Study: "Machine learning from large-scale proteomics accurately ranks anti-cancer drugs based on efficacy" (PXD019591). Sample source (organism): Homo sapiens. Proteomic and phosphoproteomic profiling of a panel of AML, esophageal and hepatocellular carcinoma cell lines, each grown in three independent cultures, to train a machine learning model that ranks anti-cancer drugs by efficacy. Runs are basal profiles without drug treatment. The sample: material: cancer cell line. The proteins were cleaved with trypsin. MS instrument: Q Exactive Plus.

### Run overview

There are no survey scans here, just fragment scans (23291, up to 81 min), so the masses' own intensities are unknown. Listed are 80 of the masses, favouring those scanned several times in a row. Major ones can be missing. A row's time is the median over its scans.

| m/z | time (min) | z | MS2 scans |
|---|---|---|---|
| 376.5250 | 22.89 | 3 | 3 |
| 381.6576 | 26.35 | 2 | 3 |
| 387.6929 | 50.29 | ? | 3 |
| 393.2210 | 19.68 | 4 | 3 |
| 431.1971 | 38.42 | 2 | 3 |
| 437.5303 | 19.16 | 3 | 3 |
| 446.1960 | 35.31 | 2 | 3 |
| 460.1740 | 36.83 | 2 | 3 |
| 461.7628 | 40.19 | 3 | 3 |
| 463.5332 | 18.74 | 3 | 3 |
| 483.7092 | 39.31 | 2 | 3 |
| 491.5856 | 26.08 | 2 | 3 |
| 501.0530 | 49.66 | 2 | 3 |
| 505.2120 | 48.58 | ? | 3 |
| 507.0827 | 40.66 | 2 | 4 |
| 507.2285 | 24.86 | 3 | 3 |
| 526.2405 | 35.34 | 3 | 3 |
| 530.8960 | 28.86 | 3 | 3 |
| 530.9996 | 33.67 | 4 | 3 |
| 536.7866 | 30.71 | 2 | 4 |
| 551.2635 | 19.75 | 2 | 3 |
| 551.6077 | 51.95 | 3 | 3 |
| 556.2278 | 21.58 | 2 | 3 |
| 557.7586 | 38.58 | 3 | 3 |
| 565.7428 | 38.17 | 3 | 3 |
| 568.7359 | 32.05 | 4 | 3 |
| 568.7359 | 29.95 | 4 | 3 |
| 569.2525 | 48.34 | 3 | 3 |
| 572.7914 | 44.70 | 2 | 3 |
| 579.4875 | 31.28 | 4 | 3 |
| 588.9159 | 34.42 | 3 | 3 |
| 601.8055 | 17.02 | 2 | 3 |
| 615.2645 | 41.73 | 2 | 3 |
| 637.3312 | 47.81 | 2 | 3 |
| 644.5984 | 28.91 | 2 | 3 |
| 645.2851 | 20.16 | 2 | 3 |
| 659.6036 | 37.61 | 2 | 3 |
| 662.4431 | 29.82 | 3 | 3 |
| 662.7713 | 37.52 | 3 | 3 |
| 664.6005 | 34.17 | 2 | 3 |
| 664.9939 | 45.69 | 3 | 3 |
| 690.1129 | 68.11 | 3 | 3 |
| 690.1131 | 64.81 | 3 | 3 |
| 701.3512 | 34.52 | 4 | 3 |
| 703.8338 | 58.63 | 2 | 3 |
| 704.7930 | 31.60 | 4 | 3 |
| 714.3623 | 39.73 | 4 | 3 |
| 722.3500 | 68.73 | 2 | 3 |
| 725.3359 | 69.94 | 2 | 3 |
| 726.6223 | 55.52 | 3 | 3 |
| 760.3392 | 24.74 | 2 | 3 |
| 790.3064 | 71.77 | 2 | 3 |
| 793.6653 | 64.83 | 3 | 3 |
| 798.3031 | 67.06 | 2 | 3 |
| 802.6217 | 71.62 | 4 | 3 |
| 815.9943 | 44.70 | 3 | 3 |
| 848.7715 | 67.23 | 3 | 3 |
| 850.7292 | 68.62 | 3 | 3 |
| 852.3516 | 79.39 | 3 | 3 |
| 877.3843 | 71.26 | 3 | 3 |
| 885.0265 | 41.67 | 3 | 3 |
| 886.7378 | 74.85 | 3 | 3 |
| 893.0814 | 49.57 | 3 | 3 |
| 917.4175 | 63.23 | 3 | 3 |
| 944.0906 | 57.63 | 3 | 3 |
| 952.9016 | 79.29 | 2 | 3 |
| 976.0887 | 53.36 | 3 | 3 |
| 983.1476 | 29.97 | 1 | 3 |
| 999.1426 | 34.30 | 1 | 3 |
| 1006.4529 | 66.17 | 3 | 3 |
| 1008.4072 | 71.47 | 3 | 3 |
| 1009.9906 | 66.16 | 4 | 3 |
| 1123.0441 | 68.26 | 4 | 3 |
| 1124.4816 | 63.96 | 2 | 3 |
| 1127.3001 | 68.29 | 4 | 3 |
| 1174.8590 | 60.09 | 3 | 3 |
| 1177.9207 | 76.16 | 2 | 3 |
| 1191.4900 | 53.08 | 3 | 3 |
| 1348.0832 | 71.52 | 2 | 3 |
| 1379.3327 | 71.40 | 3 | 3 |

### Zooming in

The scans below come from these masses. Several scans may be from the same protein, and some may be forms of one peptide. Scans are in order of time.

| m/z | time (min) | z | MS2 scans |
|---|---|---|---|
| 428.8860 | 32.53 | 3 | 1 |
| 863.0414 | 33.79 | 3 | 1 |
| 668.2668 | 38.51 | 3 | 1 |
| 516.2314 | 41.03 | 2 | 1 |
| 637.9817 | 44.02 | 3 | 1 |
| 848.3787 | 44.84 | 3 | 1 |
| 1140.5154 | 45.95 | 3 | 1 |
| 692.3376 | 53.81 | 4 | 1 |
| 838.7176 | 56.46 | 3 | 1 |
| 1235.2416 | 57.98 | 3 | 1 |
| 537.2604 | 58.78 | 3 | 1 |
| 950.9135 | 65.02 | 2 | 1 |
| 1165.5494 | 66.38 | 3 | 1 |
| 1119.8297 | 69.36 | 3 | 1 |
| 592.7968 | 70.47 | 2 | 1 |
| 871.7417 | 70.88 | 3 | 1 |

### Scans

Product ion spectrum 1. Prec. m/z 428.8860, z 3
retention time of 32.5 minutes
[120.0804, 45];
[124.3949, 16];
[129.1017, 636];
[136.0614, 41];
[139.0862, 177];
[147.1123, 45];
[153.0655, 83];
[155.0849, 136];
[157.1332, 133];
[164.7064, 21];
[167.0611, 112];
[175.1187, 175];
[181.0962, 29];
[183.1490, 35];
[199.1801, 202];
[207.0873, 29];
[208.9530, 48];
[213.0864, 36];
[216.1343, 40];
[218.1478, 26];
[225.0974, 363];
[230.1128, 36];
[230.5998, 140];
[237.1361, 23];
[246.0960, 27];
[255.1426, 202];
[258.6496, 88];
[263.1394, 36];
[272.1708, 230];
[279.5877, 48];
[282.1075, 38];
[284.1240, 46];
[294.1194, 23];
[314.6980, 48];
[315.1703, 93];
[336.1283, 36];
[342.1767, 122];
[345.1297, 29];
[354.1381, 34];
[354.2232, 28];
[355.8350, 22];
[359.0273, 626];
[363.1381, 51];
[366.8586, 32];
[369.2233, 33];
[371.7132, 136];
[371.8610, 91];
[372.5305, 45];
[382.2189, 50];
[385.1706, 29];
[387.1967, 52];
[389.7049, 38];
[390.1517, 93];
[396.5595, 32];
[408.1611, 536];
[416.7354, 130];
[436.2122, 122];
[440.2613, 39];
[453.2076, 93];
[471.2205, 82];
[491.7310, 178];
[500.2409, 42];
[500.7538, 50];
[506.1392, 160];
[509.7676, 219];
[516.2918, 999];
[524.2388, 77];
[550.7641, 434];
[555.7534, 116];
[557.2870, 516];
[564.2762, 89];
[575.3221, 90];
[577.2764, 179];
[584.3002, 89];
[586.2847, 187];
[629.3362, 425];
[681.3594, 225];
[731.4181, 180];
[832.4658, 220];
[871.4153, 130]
Explained peaks: 175.1187 y1+, 272.1708 y2+, 314.6980 y5++, 871.4153 y6+, 436.2122 y6++, 500.2409 y7++, 550.7641 y8++, 586.2847 y9++, 255.1426 y2-NH3+, 491.7310 y7-NH3++, 577.2764 y9-H2O++, 157.1332 a2+
Peptide call: IATQY[Phospho]SLRPR
Reliability: 99%

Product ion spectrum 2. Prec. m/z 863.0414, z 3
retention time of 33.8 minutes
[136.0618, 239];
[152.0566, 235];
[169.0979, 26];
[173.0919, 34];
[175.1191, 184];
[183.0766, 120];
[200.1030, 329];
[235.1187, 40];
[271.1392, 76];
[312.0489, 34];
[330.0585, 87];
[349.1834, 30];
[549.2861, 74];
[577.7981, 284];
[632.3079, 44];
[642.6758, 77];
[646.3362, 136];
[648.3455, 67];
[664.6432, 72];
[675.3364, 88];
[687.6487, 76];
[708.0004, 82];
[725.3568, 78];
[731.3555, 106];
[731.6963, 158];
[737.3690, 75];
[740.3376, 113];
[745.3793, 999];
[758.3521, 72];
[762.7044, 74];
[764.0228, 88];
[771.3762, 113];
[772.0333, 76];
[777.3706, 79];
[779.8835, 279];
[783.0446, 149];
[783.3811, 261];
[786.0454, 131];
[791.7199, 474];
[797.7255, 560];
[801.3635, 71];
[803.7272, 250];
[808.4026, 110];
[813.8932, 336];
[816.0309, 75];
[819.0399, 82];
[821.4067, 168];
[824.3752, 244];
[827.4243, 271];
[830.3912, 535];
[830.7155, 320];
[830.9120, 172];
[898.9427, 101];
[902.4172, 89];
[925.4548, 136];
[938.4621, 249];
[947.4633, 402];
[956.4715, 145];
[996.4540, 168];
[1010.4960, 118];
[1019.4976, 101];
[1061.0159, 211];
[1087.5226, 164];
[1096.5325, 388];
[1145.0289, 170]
Explained peaks: 175.1191 y1+, 827.4243 y7+, 549.2861 y10++, 577.7981 y11++, 646.3362 y12++, 745.3793 y14++, 996.4540 y18++, 200.1030 b2+, 271.1392 b3+, 779.8835 y15-H3PO4++, 898.9427 y17-H3PO4++, 947.4633 y18-H3PO4++, 1019.4976 y20-H3PO4++, 183.0766 b2-NH3+, 830.3912 precursor-H3PO4+++
Peptide call: AQAT[Phospho]GSPHTS[Phospho]PTHGGGRPMPMPVR
Reliability: 65%
Not ruled out: AQATGS[Phospho]PHTS[Phospho]PTHGGGRPMPMPVR (30%)
Too few site-determining ions to place the modification firmly.

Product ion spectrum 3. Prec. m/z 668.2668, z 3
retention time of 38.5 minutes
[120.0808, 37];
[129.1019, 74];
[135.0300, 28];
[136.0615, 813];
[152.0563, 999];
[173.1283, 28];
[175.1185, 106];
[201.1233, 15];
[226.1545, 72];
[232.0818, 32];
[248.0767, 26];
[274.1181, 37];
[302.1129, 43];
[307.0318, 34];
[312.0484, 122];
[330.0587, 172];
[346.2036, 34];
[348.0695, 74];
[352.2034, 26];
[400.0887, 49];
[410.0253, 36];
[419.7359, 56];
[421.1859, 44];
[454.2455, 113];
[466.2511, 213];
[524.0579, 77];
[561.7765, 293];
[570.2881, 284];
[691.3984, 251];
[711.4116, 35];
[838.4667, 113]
Explained peaks: nothing assigned
Peptide call: unidentified

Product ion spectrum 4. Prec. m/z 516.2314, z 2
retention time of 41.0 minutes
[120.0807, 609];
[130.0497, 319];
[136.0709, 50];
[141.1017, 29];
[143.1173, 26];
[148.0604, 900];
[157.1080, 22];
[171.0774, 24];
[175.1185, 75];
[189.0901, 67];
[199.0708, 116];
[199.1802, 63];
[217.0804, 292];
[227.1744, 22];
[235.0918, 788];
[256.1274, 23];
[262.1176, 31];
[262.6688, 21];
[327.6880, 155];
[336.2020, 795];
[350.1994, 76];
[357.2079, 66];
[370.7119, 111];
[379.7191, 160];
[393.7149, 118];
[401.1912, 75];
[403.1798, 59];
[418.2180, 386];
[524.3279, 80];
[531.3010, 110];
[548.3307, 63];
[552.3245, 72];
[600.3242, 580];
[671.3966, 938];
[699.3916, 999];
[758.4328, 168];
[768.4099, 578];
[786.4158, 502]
Explained peaks: 148.0604 y1+, 235.0918 y2+, 262.1176 b2+, 418.2180 b3+, 531.3010 b4+, 130.0497 y1-H2O+, 217.0804 y2-H2O+, 403.1798 y4-H3PO4+, 401.1912 b3-NH3+, 600.3242 b5-H3PO4+, 699.3916 b6-H3PO4+, 350.1994 b6-H3PO4++, 786.4158 b7-H3PO4+, 393.7149 b7-H3PO4++, 120.0807 imm(F)
Peptide call: FNRIS[Phospho]VSE
Reliability: 99%

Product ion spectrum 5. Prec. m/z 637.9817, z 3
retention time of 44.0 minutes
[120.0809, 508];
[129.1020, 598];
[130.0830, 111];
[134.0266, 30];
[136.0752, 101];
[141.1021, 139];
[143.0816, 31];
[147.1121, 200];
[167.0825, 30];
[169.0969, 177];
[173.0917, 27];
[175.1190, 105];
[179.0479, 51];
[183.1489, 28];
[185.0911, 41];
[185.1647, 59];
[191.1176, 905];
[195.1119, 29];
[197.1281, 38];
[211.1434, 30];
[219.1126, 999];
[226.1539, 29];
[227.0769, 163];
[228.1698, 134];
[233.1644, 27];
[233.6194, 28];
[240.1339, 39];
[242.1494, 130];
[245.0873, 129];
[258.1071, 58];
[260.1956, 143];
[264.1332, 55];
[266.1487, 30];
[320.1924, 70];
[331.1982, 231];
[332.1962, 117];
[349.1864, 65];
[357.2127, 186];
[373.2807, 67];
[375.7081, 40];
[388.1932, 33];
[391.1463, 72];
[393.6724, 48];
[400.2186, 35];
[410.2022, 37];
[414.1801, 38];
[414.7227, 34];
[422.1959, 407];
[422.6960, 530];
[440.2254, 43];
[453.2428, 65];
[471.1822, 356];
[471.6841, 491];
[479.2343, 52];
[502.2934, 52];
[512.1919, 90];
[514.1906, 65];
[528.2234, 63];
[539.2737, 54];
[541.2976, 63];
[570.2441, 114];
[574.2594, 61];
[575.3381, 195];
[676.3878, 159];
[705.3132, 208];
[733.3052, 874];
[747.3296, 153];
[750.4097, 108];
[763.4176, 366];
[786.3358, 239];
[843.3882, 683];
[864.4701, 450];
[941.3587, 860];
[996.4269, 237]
Explained peaks: 147.1121 y1+, 260.1956 y2+, 373.2807 y3+, 575.3381 y5+, 676.3878 y6+, 763.4176 y7+, 864.4701 y8+, 228.1698 b2+, 357.2127 b3+, 129.1020 y1-H2O+, 211.1434 b2-NH3+, 750.4097 b7-H3PO4+, 375.7081 b7-H3PO4++, 440.2254 b8-H3PO4++
Peptide call: VKEPS[Phospho]VQEATSTSDILK
Reliability: 99%

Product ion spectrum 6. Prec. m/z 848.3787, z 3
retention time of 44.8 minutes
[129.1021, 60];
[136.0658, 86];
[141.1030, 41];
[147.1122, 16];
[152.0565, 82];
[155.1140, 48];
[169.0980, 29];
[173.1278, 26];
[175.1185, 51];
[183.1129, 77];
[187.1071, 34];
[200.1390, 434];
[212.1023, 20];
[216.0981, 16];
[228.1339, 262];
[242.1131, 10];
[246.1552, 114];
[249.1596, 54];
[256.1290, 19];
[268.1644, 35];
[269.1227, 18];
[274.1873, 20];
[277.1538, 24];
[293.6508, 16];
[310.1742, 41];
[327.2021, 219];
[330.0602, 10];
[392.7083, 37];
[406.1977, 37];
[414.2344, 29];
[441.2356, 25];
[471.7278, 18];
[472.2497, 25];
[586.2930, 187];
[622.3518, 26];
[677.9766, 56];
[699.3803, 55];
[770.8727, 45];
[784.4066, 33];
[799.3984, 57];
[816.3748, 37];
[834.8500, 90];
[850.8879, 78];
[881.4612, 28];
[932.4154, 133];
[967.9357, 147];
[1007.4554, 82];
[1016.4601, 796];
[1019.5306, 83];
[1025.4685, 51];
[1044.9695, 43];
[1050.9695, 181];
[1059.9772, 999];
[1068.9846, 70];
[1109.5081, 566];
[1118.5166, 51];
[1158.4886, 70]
Explained peaks: 175.1185 y1+, 246.1552 y2+, 586.2930 y6+, 293.6508 y6++, 699.3803 y7+, 228.1339 b2+, 327.2021 b3+, 414.2344 b4+, 406.1977 y8-NH3++, 770.8727 y14-H3PO4++, 850.8879 y15-H3PO4++, 932.4154 y16-H3PO4++, 967.9357 y17-H3PO4++, 1016.4601 y18-H3PO4++, 1059.9772 y19-H3PO4++, 1109.5081 y20-H3PO4++, 310.1742 b3-NH3+, 200.1390 a2+, 141.1030 internal PA-CO, 169.0980 internal PA, 187.1071 internal VS, 212.1023 internal PGG, 256.1290 internal SPA, 268.1644 internal IPG
Peptide call: NLVSPAYC[Carbamidomethyl]TQES[Phospho]REEIPGGEAR
Reliability: 65%
Not ruled out: NLVSPAYC[Carbamidomethyl]T[Phospho]QESREEIPGGEAR (35%)
Too few site-determining ions to place the modification firmly.

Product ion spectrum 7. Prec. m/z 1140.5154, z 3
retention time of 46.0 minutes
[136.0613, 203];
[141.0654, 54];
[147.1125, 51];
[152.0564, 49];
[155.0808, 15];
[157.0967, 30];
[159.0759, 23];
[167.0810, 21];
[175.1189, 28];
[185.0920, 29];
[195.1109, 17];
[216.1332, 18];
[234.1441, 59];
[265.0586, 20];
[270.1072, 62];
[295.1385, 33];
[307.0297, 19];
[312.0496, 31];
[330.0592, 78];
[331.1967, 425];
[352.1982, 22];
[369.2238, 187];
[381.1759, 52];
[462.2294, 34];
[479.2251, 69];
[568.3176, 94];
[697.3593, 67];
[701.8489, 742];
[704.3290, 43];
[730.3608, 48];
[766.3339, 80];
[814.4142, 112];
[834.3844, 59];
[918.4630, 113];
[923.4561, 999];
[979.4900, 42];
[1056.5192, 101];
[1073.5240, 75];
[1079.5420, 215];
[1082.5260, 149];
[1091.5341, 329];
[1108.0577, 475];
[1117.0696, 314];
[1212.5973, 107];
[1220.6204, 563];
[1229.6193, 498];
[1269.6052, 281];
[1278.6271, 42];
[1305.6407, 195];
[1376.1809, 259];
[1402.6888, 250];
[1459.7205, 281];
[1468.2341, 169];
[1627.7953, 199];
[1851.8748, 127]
Explained peaks: 175.1189 y1+, 369.2238 y3+, 568.3176 y5+, 697.3593 y6+, 923.4561 y8+, 462.2294 y8++, 1079.5420 y10+, 1305.6407 y12+, 1402.6888 y13+, 701.8489 y13++, 1459.7205 y14+, 730.3608 y14++, 1627.7953 y16+, 814.4142 y16++, 1278.6271 y24++, 159.0759 b2+, 352.1982 y3-NH3+, 1117.0696 y22-H3PO4++, 1229.6193 y24-H3PO4++, 1269.6052 y24-H2O++, 141.0654 b2-H2O+, 270.1072 b3-H2O+, 766.3339 b9-H3PO4+, 155.0808 internal PG, 157.0967 internal GV, 167.0810 internal PS-H2O, 185.0920 internal PS, 195.1109 internal PP, 265.0586 internal PS[Phospho], 381.1759 internal GPPE
Peptide call: GTEPS[Phospho]PGGTPQPSRPVS[Phospho]PAGPPEGVPEEAQPPR
Reliability: 60%
Not ruled out: GTEPS[Phospho]PGGTPQPS[Phospho]RPVSPAGPPEGVPEEAQPPR (15%); GTEPSPGGT[Phospho]PQPSRPVS[Phospho]PAGPPEGVPEEAQPPR (10%); something unlisted (15%)
Too few site-determining ions to place the modification firmly.

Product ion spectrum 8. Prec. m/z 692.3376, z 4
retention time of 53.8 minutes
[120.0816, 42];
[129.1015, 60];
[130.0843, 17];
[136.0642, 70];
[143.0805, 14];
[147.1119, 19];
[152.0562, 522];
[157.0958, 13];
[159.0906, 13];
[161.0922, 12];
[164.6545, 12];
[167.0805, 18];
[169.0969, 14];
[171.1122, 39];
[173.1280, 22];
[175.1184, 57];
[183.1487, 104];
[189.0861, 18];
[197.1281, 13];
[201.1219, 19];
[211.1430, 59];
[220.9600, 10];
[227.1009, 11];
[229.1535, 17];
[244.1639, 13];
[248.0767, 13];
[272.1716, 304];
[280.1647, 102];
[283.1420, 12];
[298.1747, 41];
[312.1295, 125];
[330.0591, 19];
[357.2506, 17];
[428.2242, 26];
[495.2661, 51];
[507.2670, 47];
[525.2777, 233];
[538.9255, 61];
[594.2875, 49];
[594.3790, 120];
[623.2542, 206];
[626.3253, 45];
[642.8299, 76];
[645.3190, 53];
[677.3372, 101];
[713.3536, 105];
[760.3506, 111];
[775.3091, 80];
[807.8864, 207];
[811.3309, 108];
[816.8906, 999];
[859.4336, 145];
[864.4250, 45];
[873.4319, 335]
Explained peaks: 175.1184 y1+, 272.1716 y2+, 623.2542 y5+, 312.1295 y5++, 811.3309 y7+, 171.1122 b2+, 645.3190 b12++, 816.8906 b15++, 873.4319 b16++, 428.2242 y4-H3PO4+, 525.2777 y5-H3PO4+, 626.3253 y6-H3PO4+, 713.3536 y7-H3PO4+, 807.8864 b15-H2O++, 864.4250 b16-H2O++, 244.1639 a3+, 161.0922 internal ST-CO, 173.1280 internal LS-CO, 183.1487 internal LP-CO, 189.0861 internal ST, 201.1219 internal LS, 211.1430 internal LP, 280.1647 internal PLS-H2O, 298.1747 internal PLS
Peptide call: LGTLAQLHASHC[Carbamidomethyl]LDDLPLSTPSS[Phospho]PR
Reliability: 75%
Not ruled out: LGTLAQLHASHC[Carbamidomethyl]LDDLPLSTPS[Phospho]SPR (15%)
Too few site-determining ions to place the modification firmly.

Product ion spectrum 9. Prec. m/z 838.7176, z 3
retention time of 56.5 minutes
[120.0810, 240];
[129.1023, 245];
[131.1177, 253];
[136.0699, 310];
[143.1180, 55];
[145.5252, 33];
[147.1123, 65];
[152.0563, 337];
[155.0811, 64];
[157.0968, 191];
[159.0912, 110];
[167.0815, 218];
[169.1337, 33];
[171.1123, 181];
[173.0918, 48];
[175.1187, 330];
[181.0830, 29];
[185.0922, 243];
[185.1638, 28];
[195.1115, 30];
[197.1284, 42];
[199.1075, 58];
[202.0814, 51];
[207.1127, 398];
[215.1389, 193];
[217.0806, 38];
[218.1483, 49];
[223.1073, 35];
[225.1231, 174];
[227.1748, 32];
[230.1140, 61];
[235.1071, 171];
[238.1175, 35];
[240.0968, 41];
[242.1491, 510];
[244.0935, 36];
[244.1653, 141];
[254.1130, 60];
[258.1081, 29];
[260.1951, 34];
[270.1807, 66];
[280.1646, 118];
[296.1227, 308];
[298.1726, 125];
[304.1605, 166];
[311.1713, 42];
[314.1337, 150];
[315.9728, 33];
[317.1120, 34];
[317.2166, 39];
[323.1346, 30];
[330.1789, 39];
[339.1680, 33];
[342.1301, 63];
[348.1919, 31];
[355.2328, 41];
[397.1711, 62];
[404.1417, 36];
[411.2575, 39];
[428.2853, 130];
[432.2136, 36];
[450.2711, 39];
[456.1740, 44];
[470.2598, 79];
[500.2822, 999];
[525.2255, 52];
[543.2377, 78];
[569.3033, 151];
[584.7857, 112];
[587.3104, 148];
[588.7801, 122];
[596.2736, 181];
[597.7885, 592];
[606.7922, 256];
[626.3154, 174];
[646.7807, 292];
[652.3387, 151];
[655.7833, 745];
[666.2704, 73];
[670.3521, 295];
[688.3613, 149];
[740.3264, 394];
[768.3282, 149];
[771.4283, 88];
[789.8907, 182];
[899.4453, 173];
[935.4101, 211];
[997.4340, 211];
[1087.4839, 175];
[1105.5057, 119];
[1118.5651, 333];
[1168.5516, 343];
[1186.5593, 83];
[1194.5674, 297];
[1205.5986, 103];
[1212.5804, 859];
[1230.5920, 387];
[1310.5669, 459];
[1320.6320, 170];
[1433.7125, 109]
Explained peaks: 175.1187 y1+, 304.1605 y2+, 500.2822 y4+, 768.3282 y6+, 997.4340 y8+, 1310.5669 y11+, 655.7833 y11++, 235.1071 b2+, 935.4101 b9+, 1105.5057 b11+, 569.3033 y5-H3PO4+, 670.3521 y6-H3PO4+, 1212.5804 y11-H3PO4+, 606.7922 y11-H3PO4++, 646.7807 y11-H2O++, 207.1127 a2+, 270.1807 internal IGV, 296.1227 internal PSE-H2O, 314.1337 internal PSE, 404.1417 internal NSDS, 411.2575 internal PSII, 543.2377 internal PSETQ, 120.0810 imm(F)
Peptide call: SFNSDSPSIIGVPSETQTS[Phospho]PVER
Reliability: 40%
Not ruled out: SFNSDSPSIIGVPSETQT[Phospho]SPVER (40%); SFNSDSPSIIGVPSET[Phospho]QTSPVER (10%)
Too few site-determining ions to place the modification firmly.

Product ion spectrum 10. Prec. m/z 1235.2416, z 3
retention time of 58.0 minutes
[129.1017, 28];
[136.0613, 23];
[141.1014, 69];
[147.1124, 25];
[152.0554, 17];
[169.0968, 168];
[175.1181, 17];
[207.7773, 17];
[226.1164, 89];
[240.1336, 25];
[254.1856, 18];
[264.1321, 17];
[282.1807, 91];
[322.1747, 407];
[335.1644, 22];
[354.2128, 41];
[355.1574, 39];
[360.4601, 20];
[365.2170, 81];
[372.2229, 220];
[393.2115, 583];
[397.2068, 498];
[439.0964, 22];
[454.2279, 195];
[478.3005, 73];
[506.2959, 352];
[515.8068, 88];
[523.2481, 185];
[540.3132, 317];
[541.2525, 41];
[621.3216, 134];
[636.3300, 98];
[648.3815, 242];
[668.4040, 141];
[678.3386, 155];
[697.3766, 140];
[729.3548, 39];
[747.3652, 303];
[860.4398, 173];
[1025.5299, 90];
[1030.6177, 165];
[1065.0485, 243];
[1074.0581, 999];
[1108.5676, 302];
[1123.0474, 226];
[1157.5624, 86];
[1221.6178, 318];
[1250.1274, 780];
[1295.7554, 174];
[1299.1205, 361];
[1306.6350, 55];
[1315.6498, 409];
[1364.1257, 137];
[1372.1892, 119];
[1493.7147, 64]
Explained peaks: 147.1124 y1+, 372.2229 y3+, 540.3132 y5+, 668.4040 y6+, 1030.6177 y9+, 515.8068 y9++, 697.3766 y12++, 1123.0474 y20++, 322.1747 b3+, 393.2115 b4+, 506.2959 b5+, 621.3216 b6+, 678.3386 b7+, 129.1017 y1-H2O+, 354.2128 y3-H2O+, 1295.7554 y12-H3PO4+, 648.3815 y12-H3PO4++, 1025.5299 y19-H3PO4++, 1074.0581 y20-H3PO4++, 1157.5624 y21-H3PO4++, 1299.1205 y24-H3PO4++, 747.3652 b8-H2O+, 860.4398 b9-H2O+, 365.2170 a4+, 478.3005 a5+, 141.1014 internal PA-CO, 169.0968 internal PA, 226.1164 internal PQ, 282.1807 internal LPA, 397.2068 internal PALD, 454.2279 internal PALDG, 523.2481 internal PPAQE
Peptide call: [Gln->pyro-Glu]-QLPALDGSLMGPES[Phospho]PPAQEEEAPVS[Phospho]PHKKPAPQK
Reliability: 90%

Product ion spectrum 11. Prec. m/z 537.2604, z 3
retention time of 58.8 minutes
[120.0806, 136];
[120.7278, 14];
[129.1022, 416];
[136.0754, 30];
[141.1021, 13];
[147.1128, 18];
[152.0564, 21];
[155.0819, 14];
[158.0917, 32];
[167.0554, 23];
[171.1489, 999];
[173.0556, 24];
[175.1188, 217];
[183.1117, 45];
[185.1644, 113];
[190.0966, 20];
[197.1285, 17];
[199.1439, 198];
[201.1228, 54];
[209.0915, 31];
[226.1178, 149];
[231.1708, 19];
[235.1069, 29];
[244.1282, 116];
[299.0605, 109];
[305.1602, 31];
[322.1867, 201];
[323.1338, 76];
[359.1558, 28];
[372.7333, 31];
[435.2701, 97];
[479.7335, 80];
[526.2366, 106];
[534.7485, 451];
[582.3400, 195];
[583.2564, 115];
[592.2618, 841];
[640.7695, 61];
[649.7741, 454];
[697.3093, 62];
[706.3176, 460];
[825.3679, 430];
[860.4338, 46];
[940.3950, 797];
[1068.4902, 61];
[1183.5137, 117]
Explained peaks: 175.1188 y1+, 322.1867 y2+, 435.2701 y3+, 582.3400 y4+, 825.3679 y5+, 940.3950 y6+, 1068.4902 y7+, 534.7485 y7++, 1183.5137 y8+, 592.2618 y8++, 649.7741 y9++, 706.3176 y10++, 199.1439 b2+, 158.0917 y1-NH3+, 305.1602 y2-NH3+, 526.2366 y7-NH3++, 583.2564 y8-H2O++, 640.7695 y9-H2O++, 697.3093 y10-H2O++, 171.1489 a2+, 244.1282 internal DK, 359.1558 internal DDK, 120.0806 imm(F), 136.0754 imm(Y)
Peptide call: VVLDDKDY[Phospho]FLFR
Reliability: 99%

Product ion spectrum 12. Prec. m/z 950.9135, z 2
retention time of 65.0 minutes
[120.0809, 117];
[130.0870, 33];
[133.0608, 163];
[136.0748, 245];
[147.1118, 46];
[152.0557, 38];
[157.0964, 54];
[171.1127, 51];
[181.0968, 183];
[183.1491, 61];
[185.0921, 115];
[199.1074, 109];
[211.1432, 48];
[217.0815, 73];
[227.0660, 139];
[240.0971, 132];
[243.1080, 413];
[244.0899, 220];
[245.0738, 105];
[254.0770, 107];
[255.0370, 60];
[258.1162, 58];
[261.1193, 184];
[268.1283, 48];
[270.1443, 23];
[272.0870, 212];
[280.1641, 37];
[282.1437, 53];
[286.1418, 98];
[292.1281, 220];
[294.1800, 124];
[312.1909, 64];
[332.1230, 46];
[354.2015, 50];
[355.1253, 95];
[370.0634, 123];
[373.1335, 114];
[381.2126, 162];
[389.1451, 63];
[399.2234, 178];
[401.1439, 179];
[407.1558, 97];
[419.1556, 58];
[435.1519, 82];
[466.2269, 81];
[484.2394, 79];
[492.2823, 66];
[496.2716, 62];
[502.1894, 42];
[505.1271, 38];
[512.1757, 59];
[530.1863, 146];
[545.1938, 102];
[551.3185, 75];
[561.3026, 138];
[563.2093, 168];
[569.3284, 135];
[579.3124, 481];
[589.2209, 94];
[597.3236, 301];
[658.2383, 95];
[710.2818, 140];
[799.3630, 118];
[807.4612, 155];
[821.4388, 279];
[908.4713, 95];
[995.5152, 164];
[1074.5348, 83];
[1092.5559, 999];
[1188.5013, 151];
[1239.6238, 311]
Explained peaks: 133.0608 y1+, 261.1193 y2+, 185.0921 b2+, 286.1418 b3+, 484.2394 b5+, 597.3236 b6+, 807.4612 b8+, 243.1080 y2-H2O+, 244.0899 y2-NH3+, 373.1335 y3-NH3+, 268.1283 b3-H2O+, 466.2269 b5-H2O+, 579.3124 b6-H2O+, 157.0964 a2+, 569.3284 a6+, 294.1800 internal PTL-H2O, 312.1909 internal PTL, 399.2234 internal PLST, 120.0809 imm(F)
Peptide call: SPTPTLPLSTSS[Phospho]FDEQN
Reliability: 35%
Not ruled out: SPTPTLPLS[Phospho]TSSFDEQN (20%); SPTPTLPLSTS[Phospho]SFDEQN (20%); SPTPTLPLST[Phospho]SSFDEQN (15%)
Too few site-determining ions to place the modification firmly.

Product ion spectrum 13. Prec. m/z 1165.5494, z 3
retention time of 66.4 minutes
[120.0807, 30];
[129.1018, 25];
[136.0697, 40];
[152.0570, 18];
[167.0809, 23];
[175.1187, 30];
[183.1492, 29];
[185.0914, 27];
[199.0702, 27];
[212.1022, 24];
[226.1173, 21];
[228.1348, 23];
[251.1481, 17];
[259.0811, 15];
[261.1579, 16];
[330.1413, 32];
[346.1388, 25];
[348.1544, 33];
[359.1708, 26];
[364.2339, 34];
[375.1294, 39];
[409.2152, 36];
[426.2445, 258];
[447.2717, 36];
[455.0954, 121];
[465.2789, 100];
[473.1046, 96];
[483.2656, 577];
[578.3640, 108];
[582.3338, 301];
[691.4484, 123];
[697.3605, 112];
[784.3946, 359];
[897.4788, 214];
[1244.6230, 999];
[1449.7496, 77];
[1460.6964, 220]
Explained peaks: 175.1187 y1+, 426.2445 y4+, 483.2656 y5+, 582.3338 y6+, 697.3605 y7+, 784.3946 y8+, 897.4788 y9+, 1244.6230 y12+, 1460.6964 y14+, 364.2339 b3+, 465.2789 b4+, 578.3640 b5+, 691.4484 b6+, 1449.7496 b14+, 409.2152 y4-NH3+, 447.2717 b4-H2O+, 167.0809 internal PS-H2O, 185.0914 internal PS, 251.1481 internal LH, 330.1413 internal PSY-H2O, 348.1544 internal PSY, 120.0807 imm(F)
Peptide call: ILHTLLASGEDALDFT[Phospho]QESEPSYISDVGPPGR
Reliability: 75%
Not ruled out: ILHTLLAS[Phospho]GEDALDFTQESEPSYISDVGPPGR (10%); ILHTLLASGEDALDFTQES[Phospho]EPSYISDVGPPGR (5%)
Too few site-determining ions to place the modification firmly.

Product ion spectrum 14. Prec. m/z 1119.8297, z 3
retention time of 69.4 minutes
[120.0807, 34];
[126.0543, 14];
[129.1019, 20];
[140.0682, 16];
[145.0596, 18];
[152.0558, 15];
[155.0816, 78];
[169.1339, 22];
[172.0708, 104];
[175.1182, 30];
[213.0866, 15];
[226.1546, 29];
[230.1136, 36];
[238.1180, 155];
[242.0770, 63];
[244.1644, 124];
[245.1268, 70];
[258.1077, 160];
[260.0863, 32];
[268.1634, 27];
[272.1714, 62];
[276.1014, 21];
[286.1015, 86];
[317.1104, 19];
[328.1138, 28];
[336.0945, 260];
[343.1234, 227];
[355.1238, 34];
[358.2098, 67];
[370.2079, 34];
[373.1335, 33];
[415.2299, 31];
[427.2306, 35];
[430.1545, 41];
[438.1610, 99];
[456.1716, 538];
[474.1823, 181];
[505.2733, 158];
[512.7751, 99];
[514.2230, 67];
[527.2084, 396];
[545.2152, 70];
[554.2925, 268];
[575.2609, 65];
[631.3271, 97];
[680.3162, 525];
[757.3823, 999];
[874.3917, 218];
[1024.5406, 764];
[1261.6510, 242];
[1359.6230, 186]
Explained peaks: 244.1644 y2+, 358.2098 y3+, 415.2299 y4+, 757.3823 y8+, 1024.5406 y11+, 512.7751 y11++, 1359.6230 y14+, 680.3162 y14++, 258.1077 b3+, 373.1335 b4+, 474.1823 b5+, 545.2152 b6+, 129.1019 y1-H2O+, 226.1546 y2-H2O+, 427.2306 y9-NH3++, 554.2925 y12-H3PO4++, 1261.6510 y14-H3PO4+, 631.3271 y14-H3PO4++, 355.1238 b4-H2O+, 456.1716 b5-H2O+, 527.2084 b6-H2O+, 230.1136 a3+, 145.0596 internal GS, 155.0816 internal GP, 172.0708 internal GN, 213.0866 internal DP, 242.0770 internal GSD-H2O, 245.1268 internal PF, 260.0863 internal GSD, 268.1634 internal PGL, 328.1138 internal DDP, 336.0945 internal PGT[Phospho], 430.1545 internal QADD, 514.2230 internal PGSTGN, 120.0807 imm(F)
Peptide call: [Acetyl]-AGSDTAPFLSQADDPDDGPVPGT[Phospho]PGLPGSTGNPK
Reliability: 90%

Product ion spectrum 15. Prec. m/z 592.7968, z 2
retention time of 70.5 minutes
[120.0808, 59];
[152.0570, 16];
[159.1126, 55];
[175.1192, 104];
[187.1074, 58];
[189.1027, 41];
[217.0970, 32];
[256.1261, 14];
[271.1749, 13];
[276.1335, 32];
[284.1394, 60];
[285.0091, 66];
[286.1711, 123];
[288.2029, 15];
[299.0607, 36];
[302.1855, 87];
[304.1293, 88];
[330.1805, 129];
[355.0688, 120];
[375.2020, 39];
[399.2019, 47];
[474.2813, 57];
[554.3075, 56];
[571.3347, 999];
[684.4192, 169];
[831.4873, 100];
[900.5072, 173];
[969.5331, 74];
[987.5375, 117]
Explained peaks: 175.1192 y1+, 288.2029 y2+, 474.2813 y3+, 571.3347 y4+, 286.1711 y4++, 684.4192 y5+, 831.4873 y6+, 187.1074 b2+, 271.1749 y2-NH3+, 554.3075 y4-NH3+, 900.5072 y7-H3PO4+, 987.5375 y8-H3PO4+, 256.1261 b3-H3PO4+, 159.1126 a2+, 284.1394 internal PW, 120.0808 imm(F)
Peptide call: VSS[Phospho]FLPWIR
Reliability: 99%

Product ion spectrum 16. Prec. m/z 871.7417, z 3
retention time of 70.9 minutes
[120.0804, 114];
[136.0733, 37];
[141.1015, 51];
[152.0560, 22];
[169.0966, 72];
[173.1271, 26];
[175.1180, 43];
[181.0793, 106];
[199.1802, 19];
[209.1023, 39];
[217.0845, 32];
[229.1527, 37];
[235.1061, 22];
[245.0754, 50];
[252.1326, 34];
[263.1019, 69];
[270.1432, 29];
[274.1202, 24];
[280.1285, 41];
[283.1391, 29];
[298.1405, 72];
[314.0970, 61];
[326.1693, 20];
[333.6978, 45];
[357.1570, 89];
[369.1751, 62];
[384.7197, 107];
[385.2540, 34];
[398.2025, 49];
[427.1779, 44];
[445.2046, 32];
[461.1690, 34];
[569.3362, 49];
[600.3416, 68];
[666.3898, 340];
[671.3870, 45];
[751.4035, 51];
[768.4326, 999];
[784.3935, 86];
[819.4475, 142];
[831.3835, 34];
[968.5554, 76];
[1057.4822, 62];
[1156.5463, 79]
Explained peaks: 175.1180 y1+, 385.2540 y3+, 600.3416 y5+, 671.3870 y6+, 768.4326 y7+, 384.7197 y7++, 968.5554 y9+, 751.4035 y7-NH3+, 831.3835 b8-H3PO4+, 1057.4822 b10-H3PO4+, 1156.5463 b11-H3PO4+, 173.1271 a2+, 141.1015 internal PA-CO, 169.0966 internal PA, 235.1061 internal FD-CO, 245.0754 internal ED, 263.1019 internal FD, 283.1391 internal PAN, 326.1693 internal PEV, 120.0804 imm(F)
Peptide call: VTFGEDLS[Phospho]PEVFDESLPANTPLR
Reliability: 85%
Not ruled out: something unlisted (15%)

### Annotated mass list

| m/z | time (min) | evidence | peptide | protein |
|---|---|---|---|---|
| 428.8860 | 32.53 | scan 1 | IATQY[Phospho]SLRPR | LBR |
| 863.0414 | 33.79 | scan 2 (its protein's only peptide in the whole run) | AQAT[Phospho]GSPHTS[Phospho]PTHGGGRPMPMPVR (site uncertain) | DTNB (rests on one peptide) |
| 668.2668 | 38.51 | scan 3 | unlabelled | - |
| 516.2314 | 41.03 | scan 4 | FNRIS[Phospho]VSE | ZFP36 |
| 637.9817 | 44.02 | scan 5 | VKEPS[Phospho]VQEATSTSDILK | SRRM1 |
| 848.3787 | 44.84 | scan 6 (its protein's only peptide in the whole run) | NLVSPAYC[Carbamidomethyl]TQES[Phospho]REEIPGGEAR (site uncertain) | TXLNG (rests on one peptide) |
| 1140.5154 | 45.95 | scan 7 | GTEPS[Phospho]PGGTPQPSRPVS[Phospho]PAGPPEGVPEEAQPPR (site uncertain) | BCL7C |
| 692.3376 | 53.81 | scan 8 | LGTLAQLHASHC[Carbamidomethyl]LDDLPLSTPSS[Phospho]PR (site uncertain) | ZFYVE26 |
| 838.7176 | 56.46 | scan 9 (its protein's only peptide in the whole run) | SFNSDSPSIIGVPSETQTS[Phospho]PVER (site uncertain) | KIAA1958 (rests on one peptide) |
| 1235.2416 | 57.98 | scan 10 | [Gln->pyro-Glu]-QLPALDGSLMGPES[Phospho]PPAQEEEAPVS[Phospho]PHKKPAPQK | KRI1 |
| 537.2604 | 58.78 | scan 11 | VVLDDKDY[Phospho]FLFR | HSPE1 |
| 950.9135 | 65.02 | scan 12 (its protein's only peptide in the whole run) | SPTPTLPLSTSS[Phospho]FDEQN (site uncertain) | PRR11 (rests on one peptide) |
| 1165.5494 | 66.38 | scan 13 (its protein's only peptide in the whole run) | ILHTLLASGEDALDFT[Phospho]QESEPSYISDVGPPGR (site uncertain) | NUP93 (rests on one peptide) |
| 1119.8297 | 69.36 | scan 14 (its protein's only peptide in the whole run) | [Acetyl]-AGSDTAPFLSQADDPDDGPVPGT[Phospho]PGLPGSTGNPK | SPNS1 (rests on one peptide) |
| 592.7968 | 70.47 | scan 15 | VSS[Phospho]FLPWIR | CTSG |
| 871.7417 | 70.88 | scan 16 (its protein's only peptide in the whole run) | VTFGEDLS[Phospho]PEVFDESLPANTPLR | CDCA2 (rests on one peptide) |